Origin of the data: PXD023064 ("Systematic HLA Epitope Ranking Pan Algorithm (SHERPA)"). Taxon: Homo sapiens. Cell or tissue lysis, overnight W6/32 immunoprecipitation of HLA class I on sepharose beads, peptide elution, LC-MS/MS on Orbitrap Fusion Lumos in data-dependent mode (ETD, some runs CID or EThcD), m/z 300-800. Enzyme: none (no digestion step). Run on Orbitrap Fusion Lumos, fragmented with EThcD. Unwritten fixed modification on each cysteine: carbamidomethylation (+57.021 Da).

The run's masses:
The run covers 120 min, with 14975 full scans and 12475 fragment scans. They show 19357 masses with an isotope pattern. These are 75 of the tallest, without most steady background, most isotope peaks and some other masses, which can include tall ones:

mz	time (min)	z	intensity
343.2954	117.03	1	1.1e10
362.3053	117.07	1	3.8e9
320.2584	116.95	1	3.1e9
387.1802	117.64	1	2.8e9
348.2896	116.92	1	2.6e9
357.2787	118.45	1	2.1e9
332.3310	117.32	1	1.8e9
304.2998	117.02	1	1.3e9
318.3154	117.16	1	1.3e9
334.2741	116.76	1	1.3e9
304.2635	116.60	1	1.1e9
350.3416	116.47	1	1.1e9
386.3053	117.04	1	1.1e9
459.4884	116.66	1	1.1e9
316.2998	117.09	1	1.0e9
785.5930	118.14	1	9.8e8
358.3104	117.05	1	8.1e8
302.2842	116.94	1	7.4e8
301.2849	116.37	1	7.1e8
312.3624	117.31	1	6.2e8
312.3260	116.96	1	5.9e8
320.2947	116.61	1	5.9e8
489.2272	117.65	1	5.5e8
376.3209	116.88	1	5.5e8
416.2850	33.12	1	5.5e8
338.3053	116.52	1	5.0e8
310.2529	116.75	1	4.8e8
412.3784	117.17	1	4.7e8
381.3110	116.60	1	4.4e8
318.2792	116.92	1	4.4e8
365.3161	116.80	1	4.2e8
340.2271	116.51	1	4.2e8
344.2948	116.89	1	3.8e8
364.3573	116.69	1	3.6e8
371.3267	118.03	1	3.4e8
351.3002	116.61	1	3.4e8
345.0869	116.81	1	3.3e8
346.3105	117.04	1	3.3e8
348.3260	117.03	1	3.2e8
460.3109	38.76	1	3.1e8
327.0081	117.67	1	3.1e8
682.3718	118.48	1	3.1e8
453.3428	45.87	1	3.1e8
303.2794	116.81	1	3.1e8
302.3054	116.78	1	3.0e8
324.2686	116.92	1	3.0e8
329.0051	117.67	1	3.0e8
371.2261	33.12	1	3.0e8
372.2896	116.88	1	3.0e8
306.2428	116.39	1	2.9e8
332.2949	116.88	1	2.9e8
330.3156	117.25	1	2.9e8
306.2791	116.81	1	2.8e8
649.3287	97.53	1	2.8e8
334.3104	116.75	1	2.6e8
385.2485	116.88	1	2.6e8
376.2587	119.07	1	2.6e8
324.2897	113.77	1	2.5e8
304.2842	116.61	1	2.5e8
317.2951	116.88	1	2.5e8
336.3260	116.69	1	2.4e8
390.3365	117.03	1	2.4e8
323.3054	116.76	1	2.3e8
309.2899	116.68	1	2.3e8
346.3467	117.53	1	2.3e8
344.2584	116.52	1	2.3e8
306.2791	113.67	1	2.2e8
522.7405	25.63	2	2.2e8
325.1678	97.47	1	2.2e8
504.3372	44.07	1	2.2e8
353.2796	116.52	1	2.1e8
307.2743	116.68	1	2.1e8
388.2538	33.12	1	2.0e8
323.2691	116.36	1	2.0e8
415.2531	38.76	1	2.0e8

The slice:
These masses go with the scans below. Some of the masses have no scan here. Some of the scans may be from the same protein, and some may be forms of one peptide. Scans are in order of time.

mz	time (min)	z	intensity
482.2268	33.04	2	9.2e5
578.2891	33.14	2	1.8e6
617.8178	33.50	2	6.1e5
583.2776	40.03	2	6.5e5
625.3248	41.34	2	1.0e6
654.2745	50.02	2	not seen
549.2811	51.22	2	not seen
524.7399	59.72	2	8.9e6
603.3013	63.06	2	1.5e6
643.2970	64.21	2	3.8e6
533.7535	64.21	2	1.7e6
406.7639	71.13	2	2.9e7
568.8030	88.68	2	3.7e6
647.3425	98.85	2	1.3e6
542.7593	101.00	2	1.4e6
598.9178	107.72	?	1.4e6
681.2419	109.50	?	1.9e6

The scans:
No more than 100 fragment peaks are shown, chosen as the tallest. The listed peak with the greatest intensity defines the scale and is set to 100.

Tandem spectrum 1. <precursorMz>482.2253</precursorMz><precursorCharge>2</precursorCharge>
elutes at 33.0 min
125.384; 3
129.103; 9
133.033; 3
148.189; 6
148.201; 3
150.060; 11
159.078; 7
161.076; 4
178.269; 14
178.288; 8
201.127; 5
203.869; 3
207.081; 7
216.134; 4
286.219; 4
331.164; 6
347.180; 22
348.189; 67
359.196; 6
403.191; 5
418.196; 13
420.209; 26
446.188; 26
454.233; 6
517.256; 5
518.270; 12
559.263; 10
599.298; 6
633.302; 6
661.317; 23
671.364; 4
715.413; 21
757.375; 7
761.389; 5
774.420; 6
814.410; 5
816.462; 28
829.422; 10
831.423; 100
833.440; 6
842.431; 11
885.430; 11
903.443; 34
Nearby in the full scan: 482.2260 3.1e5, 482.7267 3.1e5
Peak labels: y1 (150.060); y2 (207.081); y5 (518.270); y6 (633.302); y7 (761.389); b3 (331.164); b4 (446.188); b7 (757.375); b8 (814.410); c3 (348.189); c6 (661.317); c8 (831.423); c3-H (347.180); c5-H (559.263); a4 (418.196); internal SK (216.134)
Plausible peptides: {"DSKDPTLGM": "99%"}
From: eEF1A lysine and N-terminal methyltransferase (METTL13, Q8N6R0)

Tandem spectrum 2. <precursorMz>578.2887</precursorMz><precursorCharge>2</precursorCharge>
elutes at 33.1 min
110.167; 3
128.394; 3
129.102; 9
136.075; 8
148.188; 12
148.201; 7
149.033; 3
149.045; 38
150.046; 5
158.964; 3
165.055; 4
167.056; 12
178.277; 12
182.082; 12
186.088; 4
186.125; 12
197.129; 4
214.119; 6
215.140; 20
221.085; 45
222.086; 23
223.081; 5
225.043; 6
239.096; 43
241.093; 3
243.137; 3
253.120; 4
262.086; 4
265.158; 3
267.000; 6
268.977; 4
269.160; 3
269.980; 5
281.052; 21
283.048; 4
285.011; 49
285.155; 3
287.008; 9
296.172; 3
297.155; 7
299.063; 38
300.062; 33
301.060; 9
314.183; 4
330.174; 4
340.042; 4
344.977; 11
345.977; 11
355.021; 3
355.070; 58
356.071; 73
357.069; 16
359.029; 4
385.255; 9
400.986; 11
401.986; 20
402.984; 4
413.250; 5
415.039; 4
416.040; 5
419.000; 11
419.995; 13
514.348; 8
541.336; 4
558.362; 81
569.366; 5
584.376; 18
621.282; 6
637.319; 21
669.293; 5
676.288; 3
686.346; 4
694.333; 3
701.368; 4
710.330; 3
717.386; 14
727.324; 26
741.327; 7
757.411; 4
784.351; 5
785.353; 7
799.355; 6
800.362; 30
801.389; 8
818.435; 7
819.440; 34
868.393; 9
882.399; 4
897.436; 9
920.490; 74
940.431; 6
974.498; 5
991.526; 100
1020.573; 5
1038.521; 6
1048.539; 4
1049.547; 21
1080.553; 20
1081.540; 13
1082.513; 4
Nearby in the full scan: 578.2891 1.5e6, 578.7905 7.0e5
Peak labels: y1 (182.082); y2 (253.120); y7 (800.362); z6 (727.324); z7 (784.351); z8 (897.436); b2 (243.137); b5 (541.336); b6 (701.368); b9 (974.498); c5 (558.362); c7 (819.440); c8 (920.490); c9 (991.526); z7+H (785.353); c6-H (717.386); c7-H (818.435); a2 (215.140); immonium Y (136.075)
Plausible peptides: {"EIIGKCTTAY": "99%"}
From: Methionine synthase (MTR, Q99707)

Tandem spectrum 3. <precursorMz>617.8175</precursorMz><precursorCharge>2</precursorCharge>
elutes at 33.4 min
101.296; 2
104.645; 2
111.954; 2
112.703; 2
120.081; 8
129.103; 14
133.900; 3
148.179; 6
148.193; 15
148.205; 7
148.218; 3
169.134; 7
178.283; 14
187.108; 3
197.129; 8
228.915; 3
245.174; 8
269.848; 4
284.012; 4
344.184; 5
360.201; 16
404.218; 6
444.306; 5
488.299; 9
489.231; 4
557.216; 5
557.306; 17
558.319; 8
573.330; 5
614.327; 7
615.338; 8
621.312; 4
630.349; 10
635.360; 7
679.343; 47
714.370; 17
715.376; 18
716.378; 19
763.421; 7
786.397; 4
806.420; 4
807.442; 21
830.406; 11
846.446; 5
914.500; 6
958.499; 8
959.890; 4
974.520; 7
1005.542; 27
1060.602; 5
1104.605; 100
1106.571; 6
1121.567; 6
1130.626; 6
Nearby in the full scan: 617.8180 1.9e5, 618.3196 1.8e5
Peak labels: y3 (344.184); y5 (573.330); y6 (630.349); y9 (974.520); z5 (557.306); z6 (614.327); z7 (715.376); z8 (830.406); z9 (958.499); c6 (679.343); c7 (807.442); c7++ (404.218); c9 (1005.542); c10 (1104.605); y7-NH3 (714.370); z5+H (558.319); z6+H (615.338); z10+H (1106.571); c5-H (621.312); internal PV-CO (169.134); internal PV (197.129); immonium F (120.081)
Plausible peptides: {"[+42.0106]-AFKDTGKTPVE": "99%"}
From: Small ribosomal subunit protein uS10 (RPS20, P60866)

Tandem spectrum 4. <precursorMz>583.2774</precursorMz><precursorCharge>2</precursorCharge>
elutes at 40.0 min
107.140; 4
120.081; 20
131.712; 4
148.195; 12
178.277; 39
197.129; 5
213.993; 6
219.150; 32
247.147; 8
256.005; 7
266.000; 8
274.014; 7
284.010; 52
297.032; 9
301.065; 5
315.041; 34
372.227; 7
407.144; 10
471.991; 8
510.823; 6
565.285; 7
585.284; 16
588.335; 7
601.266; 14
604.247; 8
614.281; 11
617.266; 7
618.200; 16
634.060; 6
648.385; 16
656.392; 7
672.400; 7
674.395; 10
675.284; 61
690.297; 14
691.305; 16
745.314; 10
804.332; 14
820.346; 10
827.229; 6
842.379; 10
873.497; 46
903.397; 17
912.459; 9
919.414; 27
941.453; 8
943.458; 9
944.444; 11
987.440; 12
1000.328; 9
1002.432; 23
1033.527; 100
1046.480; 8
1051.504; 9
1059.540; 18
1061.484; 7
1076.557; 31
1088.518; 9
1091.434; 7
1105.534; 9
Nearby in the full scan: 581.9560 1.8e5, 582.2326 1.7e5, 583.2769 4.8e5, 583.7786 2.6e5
Peak labels: y3 (407.144); y5 (691.305); y6 (820.346); y7 (919.414); z5 (675.284); z6 (804.332); z7 (903.397); b2 (247.147); c5 (648.385); c7 (873.497); c8 (1033.527); a2 (219.150); immonium F (120.081)
Plausible peptides: {"FVVERQPCM": "99%"}
From: Signal transducer and activator of transcription 1-alpha/beta (STAT1, P42224) (or a close relative)

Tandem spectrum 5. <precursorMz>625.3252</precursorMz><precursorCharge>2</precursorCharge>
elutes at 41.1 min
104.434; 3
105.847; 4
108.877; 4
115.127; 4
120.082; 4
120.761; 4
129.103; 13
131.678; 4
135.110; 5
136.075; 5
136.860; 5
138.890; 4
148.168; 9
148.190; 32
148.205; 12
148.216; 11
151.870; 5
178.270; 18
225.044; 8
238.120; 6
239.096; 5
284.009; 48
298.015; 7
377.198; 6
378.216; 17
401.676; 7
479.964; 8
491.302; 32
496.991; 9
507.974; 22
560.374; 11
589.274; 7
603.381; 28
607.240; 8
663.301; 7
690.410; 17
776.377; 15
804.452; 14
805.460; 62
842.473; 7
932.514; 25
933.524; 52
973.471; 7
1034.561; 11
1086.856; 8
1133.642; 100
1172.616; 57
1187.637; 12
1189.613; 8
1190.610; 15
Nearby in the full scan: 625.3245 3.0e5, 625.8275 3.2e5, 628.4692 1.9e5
Peak labels: y6 (663.301); y7 (776.377); c3 (378.216); c4 (491.302); c7 (805.460); c8 (933.524); c9 (1034.561); c10 (1133.642); y9-NH3 (973.471); c5-H (603.381); c6-H (690.410); c7-H (804.452); c8-H (932.514)
Plausible peptides: {"MKTILSNQTVD": "99%"}
From: Large ribosomal subunit protein uL6 (RPL9, P32969)

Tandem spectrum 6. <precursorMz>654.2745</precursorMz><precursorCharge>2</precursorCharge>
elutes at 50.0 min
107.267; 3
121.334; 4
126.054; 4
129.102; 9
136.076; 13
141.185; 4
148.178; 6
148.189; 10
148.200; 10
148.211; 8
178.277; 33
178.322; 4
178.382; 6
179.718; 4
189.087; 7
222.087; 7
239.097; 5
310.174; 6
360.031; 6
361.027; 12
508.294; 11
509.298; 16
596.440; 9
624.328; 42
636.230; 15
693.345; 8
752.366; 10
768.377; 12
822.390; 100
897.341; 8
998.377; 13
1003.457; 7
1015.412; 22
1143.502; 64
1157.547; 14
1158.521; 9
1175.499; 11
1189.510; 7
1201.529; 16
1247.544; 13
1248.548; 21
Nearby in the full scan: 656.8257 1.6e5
Peak labels: y2 (310.174); y6 (768.377); z4 (508.294); z6 (752.366); b7 (897.341); b8 (998.377); c8 (1015.412); c9 (1143.502); y9-NH3 (1175.499); z4+H (509.298); z5+H (624.328); a2 (189.087); immonium Y (136.076)
Plausible peptides: {"DTYCEDLTKY": "99%"}
From: CREB3 regulatory factor (CREBRF, Q8IUR6)

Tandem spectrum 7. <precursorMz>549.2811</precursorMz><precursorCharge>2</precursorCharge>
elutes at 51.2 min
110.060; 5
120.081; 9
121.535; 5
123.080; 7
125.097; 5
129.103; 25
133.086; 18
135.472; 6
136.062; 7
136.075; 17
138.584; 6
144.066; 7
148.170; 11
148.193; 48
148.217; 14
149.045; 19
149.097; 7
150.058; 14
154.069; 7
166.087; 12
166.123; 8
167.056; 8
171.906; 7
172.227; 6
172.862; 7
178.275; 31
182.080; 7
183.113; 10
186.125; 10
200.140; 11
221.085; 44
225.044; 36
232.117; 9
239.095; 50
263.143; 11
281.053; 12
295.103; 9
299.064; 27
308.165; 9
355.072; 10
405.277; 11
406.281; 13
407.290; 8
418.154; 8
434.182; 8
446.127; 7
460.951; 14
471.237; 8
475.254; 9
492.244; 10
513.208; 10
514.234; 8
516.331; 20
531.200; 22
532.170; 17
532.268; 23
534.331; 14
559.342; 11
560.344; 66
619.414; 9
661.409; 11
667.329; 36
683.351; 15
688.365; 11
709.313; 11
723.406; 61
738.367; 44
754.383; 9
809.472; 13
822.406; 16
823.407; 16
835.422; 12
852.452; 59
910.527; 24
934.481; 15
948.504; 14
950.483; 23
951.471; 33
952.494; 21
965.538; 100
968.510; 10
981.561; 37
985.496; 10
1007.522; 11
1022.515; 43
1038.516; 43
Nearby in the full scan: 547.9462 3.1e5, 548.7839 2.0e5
Peak labels: y1 (150.058); y2 (263.143); y5 (683.351); y6 (754.383); y8 (968.510); z5 (667.329); z6 (738.367); z8 (952.494); b7 (835.422); b8 (948.504); c5 (560.344); c6 (723.406); c7 (852.452); c8 (965.538); y8-NH3 (951.471); b6-H2O (688.365); internal AKYE (492.244); immonium Y (136.075)
Plausible peptides: {"ETIAKYEIM": "99%"}
From: Vacuolar protein sorting-associated protein 26A (VPS26A, O75436)

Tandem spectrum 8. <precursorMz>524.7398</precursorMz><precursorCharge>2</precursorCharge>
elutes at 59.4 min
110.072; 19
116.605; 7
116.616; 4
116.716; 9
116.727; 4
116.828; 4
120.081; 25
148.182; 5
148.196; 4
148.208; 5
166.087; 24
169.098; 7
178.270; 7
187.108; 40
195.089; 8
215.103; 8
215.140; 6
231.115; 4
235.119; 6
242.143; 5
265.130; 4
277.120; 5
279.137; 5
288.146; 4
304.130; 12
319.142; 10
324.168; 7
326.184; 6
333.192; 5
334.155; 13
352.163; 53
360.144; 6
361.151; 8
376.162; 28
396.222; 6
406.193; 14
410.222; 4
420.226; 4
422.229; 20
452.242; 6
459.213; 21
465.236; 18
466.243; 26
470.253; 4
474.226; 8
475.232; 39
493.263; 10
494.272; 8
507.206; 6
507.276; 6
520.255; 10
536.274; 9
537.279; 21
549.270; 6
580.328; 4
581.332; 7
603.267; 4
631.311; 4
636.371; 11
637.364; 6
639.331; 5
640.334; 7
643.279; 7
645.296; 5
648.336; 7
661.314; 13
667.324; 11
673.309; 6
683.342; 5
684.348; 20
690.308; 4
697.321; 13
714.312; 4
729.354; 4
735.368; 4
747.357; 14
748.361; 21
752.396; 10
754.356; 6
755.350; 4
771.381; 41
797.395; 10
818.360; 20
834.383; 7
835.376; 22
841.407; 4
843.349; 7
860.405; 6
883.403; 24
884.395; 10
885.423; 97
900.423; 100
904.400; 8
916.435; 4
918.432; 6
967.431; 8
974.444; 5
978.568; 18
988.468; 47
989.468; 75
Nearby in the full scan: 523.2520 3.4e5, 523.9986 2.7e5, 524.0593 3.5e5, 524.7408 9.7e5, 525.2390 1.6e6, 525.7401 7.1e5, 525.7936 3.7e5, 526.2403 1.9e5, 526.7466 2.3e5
Peak labels: y1 (166.087); y6 (697.321); y7 (834.383); z7 (818.360); b2 (215.103); b3 (352.163); b5 (520.255); b6 (667.324); b7 (754.356); b8 (883.403); c4 (466.243); c5 (537.279); c6 (684.348); c7 (771.381); c8 (900.423); y2-H2O (277.120); b3-H2O (334.155); c4-H (465.236); c5-H (536.274); c6-H (683.342); a2 (187.108); a3 (324.168); a6 (639.331); immonium H (110.072); immonium F (120.081)
Plausible peptides: {"DVHPAFSEF": "99%"}
From: Speriolin-like protein (SPATC1L, Q9H0A9)
Probably co-isolated: DVSSWVGHY (2+), giving y2 (319.142); y3 (376.162); y4 (475.232); y5 (661.314); y7 (835.376)

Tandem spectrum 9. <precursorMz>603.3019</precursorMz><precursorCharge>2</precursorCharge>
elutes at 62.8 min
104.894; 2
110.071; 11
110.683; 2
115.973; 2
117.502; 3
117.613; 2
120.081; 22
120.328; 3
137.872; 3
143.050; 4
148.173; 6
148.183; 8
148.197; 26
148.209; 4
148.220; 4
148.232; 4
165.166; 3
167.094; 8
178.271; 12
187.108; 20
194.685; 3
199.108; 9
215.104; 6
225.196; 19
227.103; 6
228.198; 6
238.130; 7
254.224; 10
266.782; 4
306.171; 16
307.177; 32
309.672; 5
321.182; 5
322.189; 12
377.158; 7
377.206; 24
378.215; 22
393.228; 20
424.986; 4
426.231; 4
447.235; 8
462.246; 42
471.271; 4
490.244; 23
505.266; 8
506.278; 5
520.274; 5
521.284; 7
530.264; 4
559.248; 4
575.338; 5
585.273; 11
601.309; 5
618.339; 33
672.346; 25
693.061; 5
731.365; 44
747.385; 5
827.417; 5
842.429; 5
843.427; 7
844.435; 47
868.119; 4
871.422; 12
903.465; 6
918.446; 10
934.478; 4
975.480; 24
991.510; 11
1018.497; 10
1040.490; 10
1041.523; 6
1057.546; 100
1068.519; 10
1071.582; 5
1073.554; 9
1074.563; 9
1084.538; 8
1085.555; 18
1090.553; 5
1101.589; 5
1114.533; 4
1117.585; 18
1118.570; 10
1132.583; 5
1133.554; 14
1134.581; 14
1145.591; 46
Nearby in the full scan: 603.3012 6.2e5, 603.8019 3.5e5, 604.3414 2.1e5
Peak labels: y2 (322.189); y3 (393.228); y4 (521.284); y5 (618.339); y5++ (309.672); y6 (747.385); y7 (844.435); y8 (991.510); z2 (306.171); z3 (377.206); z4 (505.266); z6 (731.365); z8 (975.480); z9 (1074.563); b2 (215.104); c9 (1057.546); y5-NH3 (601.309); y7-NH3 (827.417); y9-NH3 (1073.554); z2+H (307.177); z3+H (378.215); z4+H (506.278); a2 (187.108); internal PE-CO (199.108); internal PE (227.103); immonium F (120.081)
Plausible peptides: {"DVFPEPQARF": "99%"}
From: Serine/threonine-protein kinase N3 (PKN3, Q6P5Z2)

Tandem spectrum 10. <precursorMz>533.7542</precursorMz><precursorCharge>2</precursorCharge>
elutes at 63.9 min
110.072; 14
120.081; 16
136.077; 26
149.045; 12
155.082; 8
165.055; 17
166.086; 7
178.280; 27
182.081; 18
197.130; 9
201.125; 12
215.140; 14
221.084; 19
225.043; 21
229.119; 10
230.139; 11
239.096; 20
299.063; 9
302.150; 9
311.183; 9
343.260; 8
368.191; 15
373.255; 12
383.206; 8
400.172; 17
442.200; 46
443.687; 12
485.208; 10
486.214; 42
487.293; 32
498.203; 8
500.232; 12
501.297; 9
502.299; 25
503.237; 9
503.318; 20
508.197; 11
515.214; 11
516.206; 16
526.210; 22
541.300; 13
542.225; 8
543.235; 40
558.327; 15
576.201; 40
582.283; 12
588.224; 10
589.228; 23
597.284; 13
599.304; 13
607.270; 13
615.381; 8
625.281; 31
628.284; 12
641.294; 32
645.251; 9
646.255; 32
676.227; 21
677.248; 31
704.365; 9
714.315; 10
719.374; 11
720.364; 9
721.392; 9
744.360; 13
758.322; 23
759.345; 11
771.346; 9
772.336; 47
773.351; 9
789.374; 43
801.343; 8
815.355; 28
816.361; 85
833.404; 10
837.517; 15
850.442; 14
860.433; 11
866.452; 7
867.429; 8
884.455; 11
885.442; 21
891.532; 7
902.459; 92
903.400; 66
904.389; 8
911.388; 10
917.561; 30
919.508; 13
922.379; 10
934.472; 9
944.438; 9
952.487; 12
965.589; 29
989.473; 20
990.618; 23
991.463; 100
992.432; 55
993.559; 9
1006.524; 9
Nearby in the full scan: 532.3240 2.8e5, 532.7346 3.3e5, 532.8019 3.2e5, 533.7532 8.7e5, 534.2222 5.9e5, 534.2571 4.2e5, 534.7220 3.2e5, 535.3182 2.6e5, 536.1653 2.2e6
Peak labels: y1 (182.081); y4 (541.300); y6++ (368.191); z6 (719.374); b5 (526.210); b6 (625.281); b7 (772.336); b8 (885.442); c4 (486.214); c5 (543.235); c7 (789.374); c8 (902.459); b5-H2O (508.197); b6-H2O (607.270); b8-H2O (867.429); c4-H (485.208); c5-H (542.225); c6-H (641.294); a6 (597.284); immonium H (110.072); immonium F (120.081); immonium Y (136.077)
Plausible peptides: {"EAMHGVFLY": "98%"}
From: Methionine synthase (MTR, Q99707)

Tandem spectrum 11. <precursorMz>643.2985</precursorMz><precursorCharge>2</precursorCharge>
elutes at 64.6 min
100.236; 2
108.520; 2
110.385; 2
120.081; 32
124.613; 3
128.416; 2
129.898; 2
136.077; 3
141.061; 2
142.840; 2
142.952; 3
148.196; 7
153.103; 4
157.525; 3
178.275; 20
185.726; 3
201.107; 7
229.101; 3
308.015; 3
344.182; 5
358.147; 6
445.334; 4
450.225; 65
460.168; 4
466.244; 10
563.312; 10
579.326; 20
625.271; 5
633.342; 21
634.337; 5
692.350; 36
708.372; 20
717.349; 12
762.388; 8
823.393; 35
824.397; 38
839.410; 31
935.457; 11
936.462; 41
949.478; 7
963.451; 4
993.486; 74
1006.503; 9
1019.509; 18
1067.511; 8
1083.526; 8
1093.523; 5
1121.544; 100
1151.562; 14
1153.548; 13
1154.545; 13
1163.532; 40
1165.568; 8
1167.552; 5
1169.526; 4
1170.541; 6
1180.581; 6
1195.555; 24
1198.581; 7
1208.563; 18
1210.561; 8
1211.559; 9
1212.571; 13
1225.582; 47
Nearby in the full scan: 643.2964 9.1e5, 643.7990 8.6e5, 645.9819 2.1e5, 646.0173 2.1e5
Peak labels: y3 (466.244); y4 (579.326); y5 (708.372); y6 (839.410); y7 (936.462); y8 (1083.526); z3 (450.225); z4 (563.312); z5 (692.350); z6 (823.393); z8 (1067.511); z9 (1154.545); c8 (993.486); c9 (1121.544); y9-NH3 (1153.548); z6+H (824.397); internal PM-CO (201.107); internal PM (229.101); internal PME (358.147); immonium F (120.081); immonium Y (136.077)
Plausible peptides: {"DSFPMEIRQY": "99%"}
From: Signal transducer and activator of transcription 1-alpha/beta (STAT1, P42224)

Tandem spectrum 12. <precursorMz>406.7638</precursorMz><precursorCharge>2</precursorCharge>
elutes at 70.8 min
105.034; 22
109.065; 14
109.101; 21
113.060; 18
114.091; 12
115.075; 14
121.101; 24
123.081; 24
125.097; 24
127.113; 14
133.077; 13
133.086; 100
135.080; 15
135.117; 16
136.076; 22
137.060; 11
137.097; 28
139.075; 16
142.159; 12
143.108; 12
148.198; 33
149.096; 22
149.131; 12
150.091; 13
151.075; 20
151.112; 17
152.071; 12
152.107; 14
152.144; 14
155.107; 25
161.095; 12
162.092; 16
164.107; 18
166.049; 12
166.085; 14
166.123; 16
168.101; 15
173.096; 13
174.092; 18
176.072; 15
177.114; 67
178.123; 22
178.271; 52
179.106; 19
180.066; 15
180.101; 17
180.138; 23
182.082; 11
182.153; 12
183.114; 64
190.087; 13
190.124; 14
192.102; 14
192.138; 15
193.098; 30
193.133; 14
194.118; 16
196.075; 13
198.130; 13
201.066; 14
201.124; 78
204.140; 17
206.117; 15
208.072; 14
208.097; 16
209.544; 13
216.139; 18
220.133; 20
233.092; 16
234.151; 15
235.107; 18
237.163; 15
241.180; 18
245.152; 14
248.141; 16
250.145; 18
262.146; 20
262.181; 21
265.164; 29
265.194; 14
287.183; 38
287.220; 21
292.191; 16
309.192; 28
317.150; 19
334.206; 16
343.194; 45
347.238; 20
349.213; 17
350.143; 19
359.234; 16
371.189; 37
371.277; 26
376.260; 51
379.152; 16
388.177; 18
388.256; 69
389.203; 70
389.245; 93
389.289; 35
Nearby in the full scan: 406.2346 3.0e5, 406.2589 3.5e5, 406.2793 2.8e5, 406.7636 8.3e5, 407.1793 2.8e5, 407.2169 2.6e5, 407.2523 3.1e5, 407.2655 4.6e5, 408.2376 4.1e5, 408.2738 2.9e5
Peak labels: none made
Plausible peptides: none found

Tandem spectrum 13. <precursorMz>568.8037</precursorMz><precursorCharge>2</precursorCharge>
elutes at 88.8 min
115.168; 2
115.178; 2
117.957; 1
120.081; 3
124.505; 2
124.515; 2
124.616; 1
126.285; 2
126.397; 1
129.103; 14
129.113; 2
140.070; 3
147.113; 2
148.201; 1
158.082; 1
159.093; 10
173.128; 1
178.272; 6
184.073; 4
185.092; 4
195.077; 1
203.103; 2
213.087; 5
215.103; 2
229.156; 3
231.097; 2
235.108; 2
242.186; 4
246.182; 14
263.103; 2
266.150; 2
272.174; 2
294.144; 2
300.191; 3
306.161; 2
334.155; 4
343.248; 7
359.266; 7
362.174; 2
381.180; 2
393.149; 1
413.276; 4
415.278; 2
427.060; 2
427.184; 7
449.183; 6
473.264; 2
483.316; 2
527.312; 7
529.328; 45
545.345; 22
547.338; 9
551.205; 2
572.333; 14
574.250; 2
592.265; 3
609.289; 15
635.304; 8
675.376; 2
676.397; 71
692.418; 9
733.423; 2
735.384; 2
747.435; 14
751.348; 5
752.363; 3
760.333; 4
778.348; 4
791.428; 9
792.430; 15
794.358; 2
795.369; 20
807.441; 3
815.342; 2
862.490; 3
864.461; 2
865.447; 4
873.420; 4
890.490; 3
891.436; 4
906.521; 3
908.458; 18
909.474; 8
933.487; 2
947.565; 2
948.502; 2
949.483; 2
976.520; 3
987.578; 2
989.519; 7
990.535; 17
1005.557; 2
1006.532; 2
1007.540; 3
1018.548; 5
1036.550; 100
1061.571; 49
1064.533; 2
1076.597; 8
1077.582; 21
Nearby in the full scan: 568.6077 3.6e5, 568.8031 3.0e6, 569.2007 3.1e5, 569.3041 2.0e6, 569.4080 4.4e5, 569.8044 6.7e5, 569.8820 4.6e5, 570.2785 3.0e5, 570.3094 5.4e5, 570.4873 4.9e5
Peak labels: y2 (246.182); y3 (359.266); y4 (545.345); y5 (692.418); y6 (807.441); y7 (906.521); y8 (1007.540); z3 (343.248); z4 (529.328); z5 (676.397); z6 (791.428); z7 (890.490); b2 (231.097); b5 (592.265); b6 (778.348); b7 (891.436); c5 (609.289); c6 (795.369); c7 (908.458); c8 (1036.550); y2-NH3 (229.156); y5-NH3 (675.376); y8-NH3 (990.535); z6+H (792.430); b2-H2O (213.087); b4-H2O (427.184); b5-H2O (574.250); b6-H2O (760.333); b7-H2O (873.420); c6-H (794.358); a2 (203.103); internal VD (215.103); internal DF-CO (235.108); internal LK (242.186); internal DF (263.103); internal FW-CO (306.161); internal FW (334.155); internal VDF (362.174); internal DFW (449.183); immonium F (120.081); immonium W (159.093)
Plausible peptides: {"ETVDFWLKV": "99%"}
From: Endosome/lysosome-associated apoptosis and autophagy regulator family member 2 (ELAPOR2, A8MWY0)

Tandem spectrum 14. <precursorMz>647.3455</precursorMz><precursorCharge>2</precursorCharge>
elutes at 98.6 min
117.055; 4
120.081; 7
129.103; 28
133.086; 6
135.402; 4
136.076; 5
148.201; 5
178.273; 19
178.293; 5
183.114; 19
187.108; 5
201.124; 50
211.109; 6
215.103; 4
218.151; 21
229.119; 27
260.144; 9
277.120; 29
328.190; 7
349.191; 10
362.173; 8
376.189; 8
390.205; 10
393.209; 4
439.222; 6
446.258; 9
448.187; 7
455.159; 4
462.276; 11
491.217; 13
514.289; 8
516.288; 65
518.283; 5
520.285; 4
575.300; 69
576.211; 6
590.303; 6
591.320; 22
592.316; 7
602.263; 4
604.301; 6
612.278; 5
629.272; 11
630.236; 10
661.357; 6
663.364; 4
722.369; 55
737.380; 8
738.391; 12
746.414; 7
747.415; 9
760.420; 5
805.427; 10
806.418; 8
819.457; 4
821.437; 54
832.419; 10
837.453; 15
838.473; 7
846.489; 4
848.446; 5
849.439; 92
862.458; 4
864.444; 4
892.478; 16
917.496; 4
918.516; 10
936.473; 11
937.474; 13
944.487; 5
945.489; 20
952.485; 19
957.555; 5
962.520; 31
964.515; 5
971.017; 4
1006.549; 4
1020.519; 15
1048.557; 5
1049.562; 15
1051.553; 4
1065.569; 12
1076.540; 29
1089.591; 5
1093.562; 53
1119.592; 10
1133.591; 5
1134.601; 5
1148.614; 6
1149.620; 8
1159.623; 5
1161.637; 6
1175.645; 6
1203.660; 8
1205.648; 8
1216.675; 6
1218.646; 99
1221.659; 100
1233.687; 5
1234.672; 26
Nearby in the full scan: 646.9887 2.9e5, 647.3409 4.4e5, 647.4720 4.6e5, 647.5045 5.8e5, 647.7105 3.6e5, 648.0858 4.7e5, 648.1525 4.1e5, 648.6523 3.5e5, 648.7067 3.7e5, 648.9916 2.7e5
Peak labels: y2 (218.151); y3 (349.191); y4 (462.276); y5 (591.320); y6 (738.391); y7 (837.453); y8 (952.485); y9 (1065.569); z4 (446.258); z5 (575.300); z6 (722.369); z7 (821.437); z8 (936.473); z9 (1049.562); z10 (1148.614); b2 (229.119); b7 (832.419); b8 (945.489); b9 (1076.540); c7 (849.439); c8 (962.520); c9 (1093.562); c10 (1221.659); y7-H2O (819.457); y9-NH3 (1048.557); z8+H (937.474); z10+H (1149.620); b2-H2O (211.109); b4-H2O (439.222); a2 (201.124); a8 (917.496); internal DV-CO (187.108); internal DV (215.103); internal MK (260.144); internal FE (277.120); internal VID (328.190); internal DVF (362.173); internal VFE (376.189); internal FEI (390.205); internal DVFE (491.217); immonium F (120.081)
Plausible peptides: {"EVIDVFEIMKA": "90%"}
From: Mitochondrial ribonuclease P catalytic subunit (PRORP, O15091)

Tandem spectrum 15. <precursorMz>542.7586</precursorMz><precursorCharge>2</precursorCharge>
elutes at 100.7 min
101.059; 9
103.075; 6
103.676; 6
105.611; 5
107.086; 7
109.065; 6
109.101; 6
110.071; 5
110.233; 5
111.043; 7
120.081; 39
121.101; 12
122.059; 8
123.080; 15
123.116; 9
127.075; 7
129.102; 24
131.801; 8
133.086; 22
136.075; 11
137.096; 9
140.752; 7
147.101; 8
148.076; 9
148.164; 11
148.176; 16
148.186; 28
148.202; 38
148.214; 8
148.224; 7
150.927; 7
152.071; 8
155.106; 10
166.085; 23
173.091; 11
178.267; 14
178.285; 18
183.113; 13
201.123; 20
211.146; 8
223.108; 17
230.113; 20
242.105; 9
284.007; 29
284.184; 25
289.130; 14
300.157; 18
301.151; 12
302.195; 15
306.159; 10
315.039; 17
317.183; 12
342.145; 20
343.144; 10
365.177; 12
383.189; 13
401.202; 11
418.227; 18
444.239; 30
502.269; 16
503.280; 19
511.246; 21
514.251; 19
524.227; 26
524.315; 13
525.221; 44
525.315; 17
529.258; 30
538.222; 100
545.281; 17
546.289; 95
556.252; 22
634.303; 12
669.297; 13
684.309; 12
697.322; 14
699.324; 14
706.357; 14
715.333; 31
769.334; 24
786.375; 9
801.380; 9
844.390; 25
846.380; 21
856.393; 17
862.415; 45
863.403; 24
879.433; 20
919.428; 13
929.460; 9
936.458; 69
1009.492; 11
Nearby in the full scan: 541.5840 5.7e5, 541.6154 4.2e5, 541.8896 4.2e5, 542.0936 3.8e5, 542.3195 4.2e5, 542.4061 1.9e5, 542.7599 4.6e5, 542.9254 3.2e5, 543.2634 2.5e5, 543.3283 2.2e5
Peak labels: y1 (166.085); y2 (223.108); y4 (556.252); y5 (684.309); y7 (856.393); z6 (769.334); b3 (300.157); b4 (401.202); b5 (529.258); b6 (715.333); b7 (862.415); b8 (919.428); c3 (317.183); c4 (418.227); c5 (546.289); c7 (879.433); c8 (936.458); y1-H2O (148.076); z5+H (669.297); b4-H2O (383.189); b5-H2O (511.246); b6-H2O (697.322); b7-H2O (844.390); c5-H (545.281); a2 (201.123); internal ATQ (301.151); immonium F (120.081)
Plausible peptides: {"EVATQWFGF": "99%"}
From: eEF1A lysine and N-terminal methyltransferase (METTL13, Q8N6R0)

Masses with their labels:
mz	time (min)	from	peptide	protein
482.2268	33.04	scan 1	DSKDPTLGM	METTL13
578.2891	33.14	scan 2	EIIGKCTTAY	MTR
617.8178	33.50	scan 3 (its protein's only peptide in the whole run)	[+42.0106]-AFKDTGKTPVE	RPS20 (rests on one peptide)
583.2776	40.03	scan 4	FVVERQPCM	STAT1 (or a close relative)
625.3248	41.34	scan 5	MKTILSNQTVD	RPL9
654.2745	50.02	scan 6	DTYCEDLTKY	CREBRF
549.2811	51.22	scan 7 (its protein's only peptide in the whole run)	ETIAKYEIM	VPS26A (rests on one peptide)
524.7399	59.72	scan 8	DVHPAFSEF	SPATC1L
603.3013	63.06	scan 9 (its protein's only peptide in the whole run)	DVFPEPQARF	PKN3 (rests on one peptide)
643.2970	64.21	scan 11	DSFPMEIRQY	STAT1
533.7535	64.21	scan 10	EAMHGVFLY	MTR
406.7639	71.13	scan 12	probably a PEG-type polymer or detergent, one of a series 44.026 Da apart in neutral mass	-
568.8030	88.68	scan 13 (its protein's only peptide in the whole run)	ETVDFWLKV	ELAPOR2 (rests on one peptide)
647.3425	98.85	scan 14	EVIDVFEIMKA	PRORP
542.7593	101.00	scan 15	EVATQWFGF	METTL13
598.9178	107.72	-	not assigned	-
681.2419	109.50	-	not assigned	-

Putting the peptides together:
- Scans 1 and 15: 2 peptides of eEF1A lysine and N-terminal methyltransferase (METTL13, Q8N6R0). These scans cover residues 531-539 and 577-585 of its 699 residues.
- Scans 2 and 10: 2 peptides of Methionine synthase (MTR, Q99707). These scans cover residues 272-281 and 592-600 of its 1265 residues.
- Scans 4 and 11: 2 peptides of Signal transducer and activator of transcription 1-alpha/beta (STAT1, P42224). These scans cover residues 24-33 and 317-325 of its 750 residues. 1 of the peptides could also come from a close relative.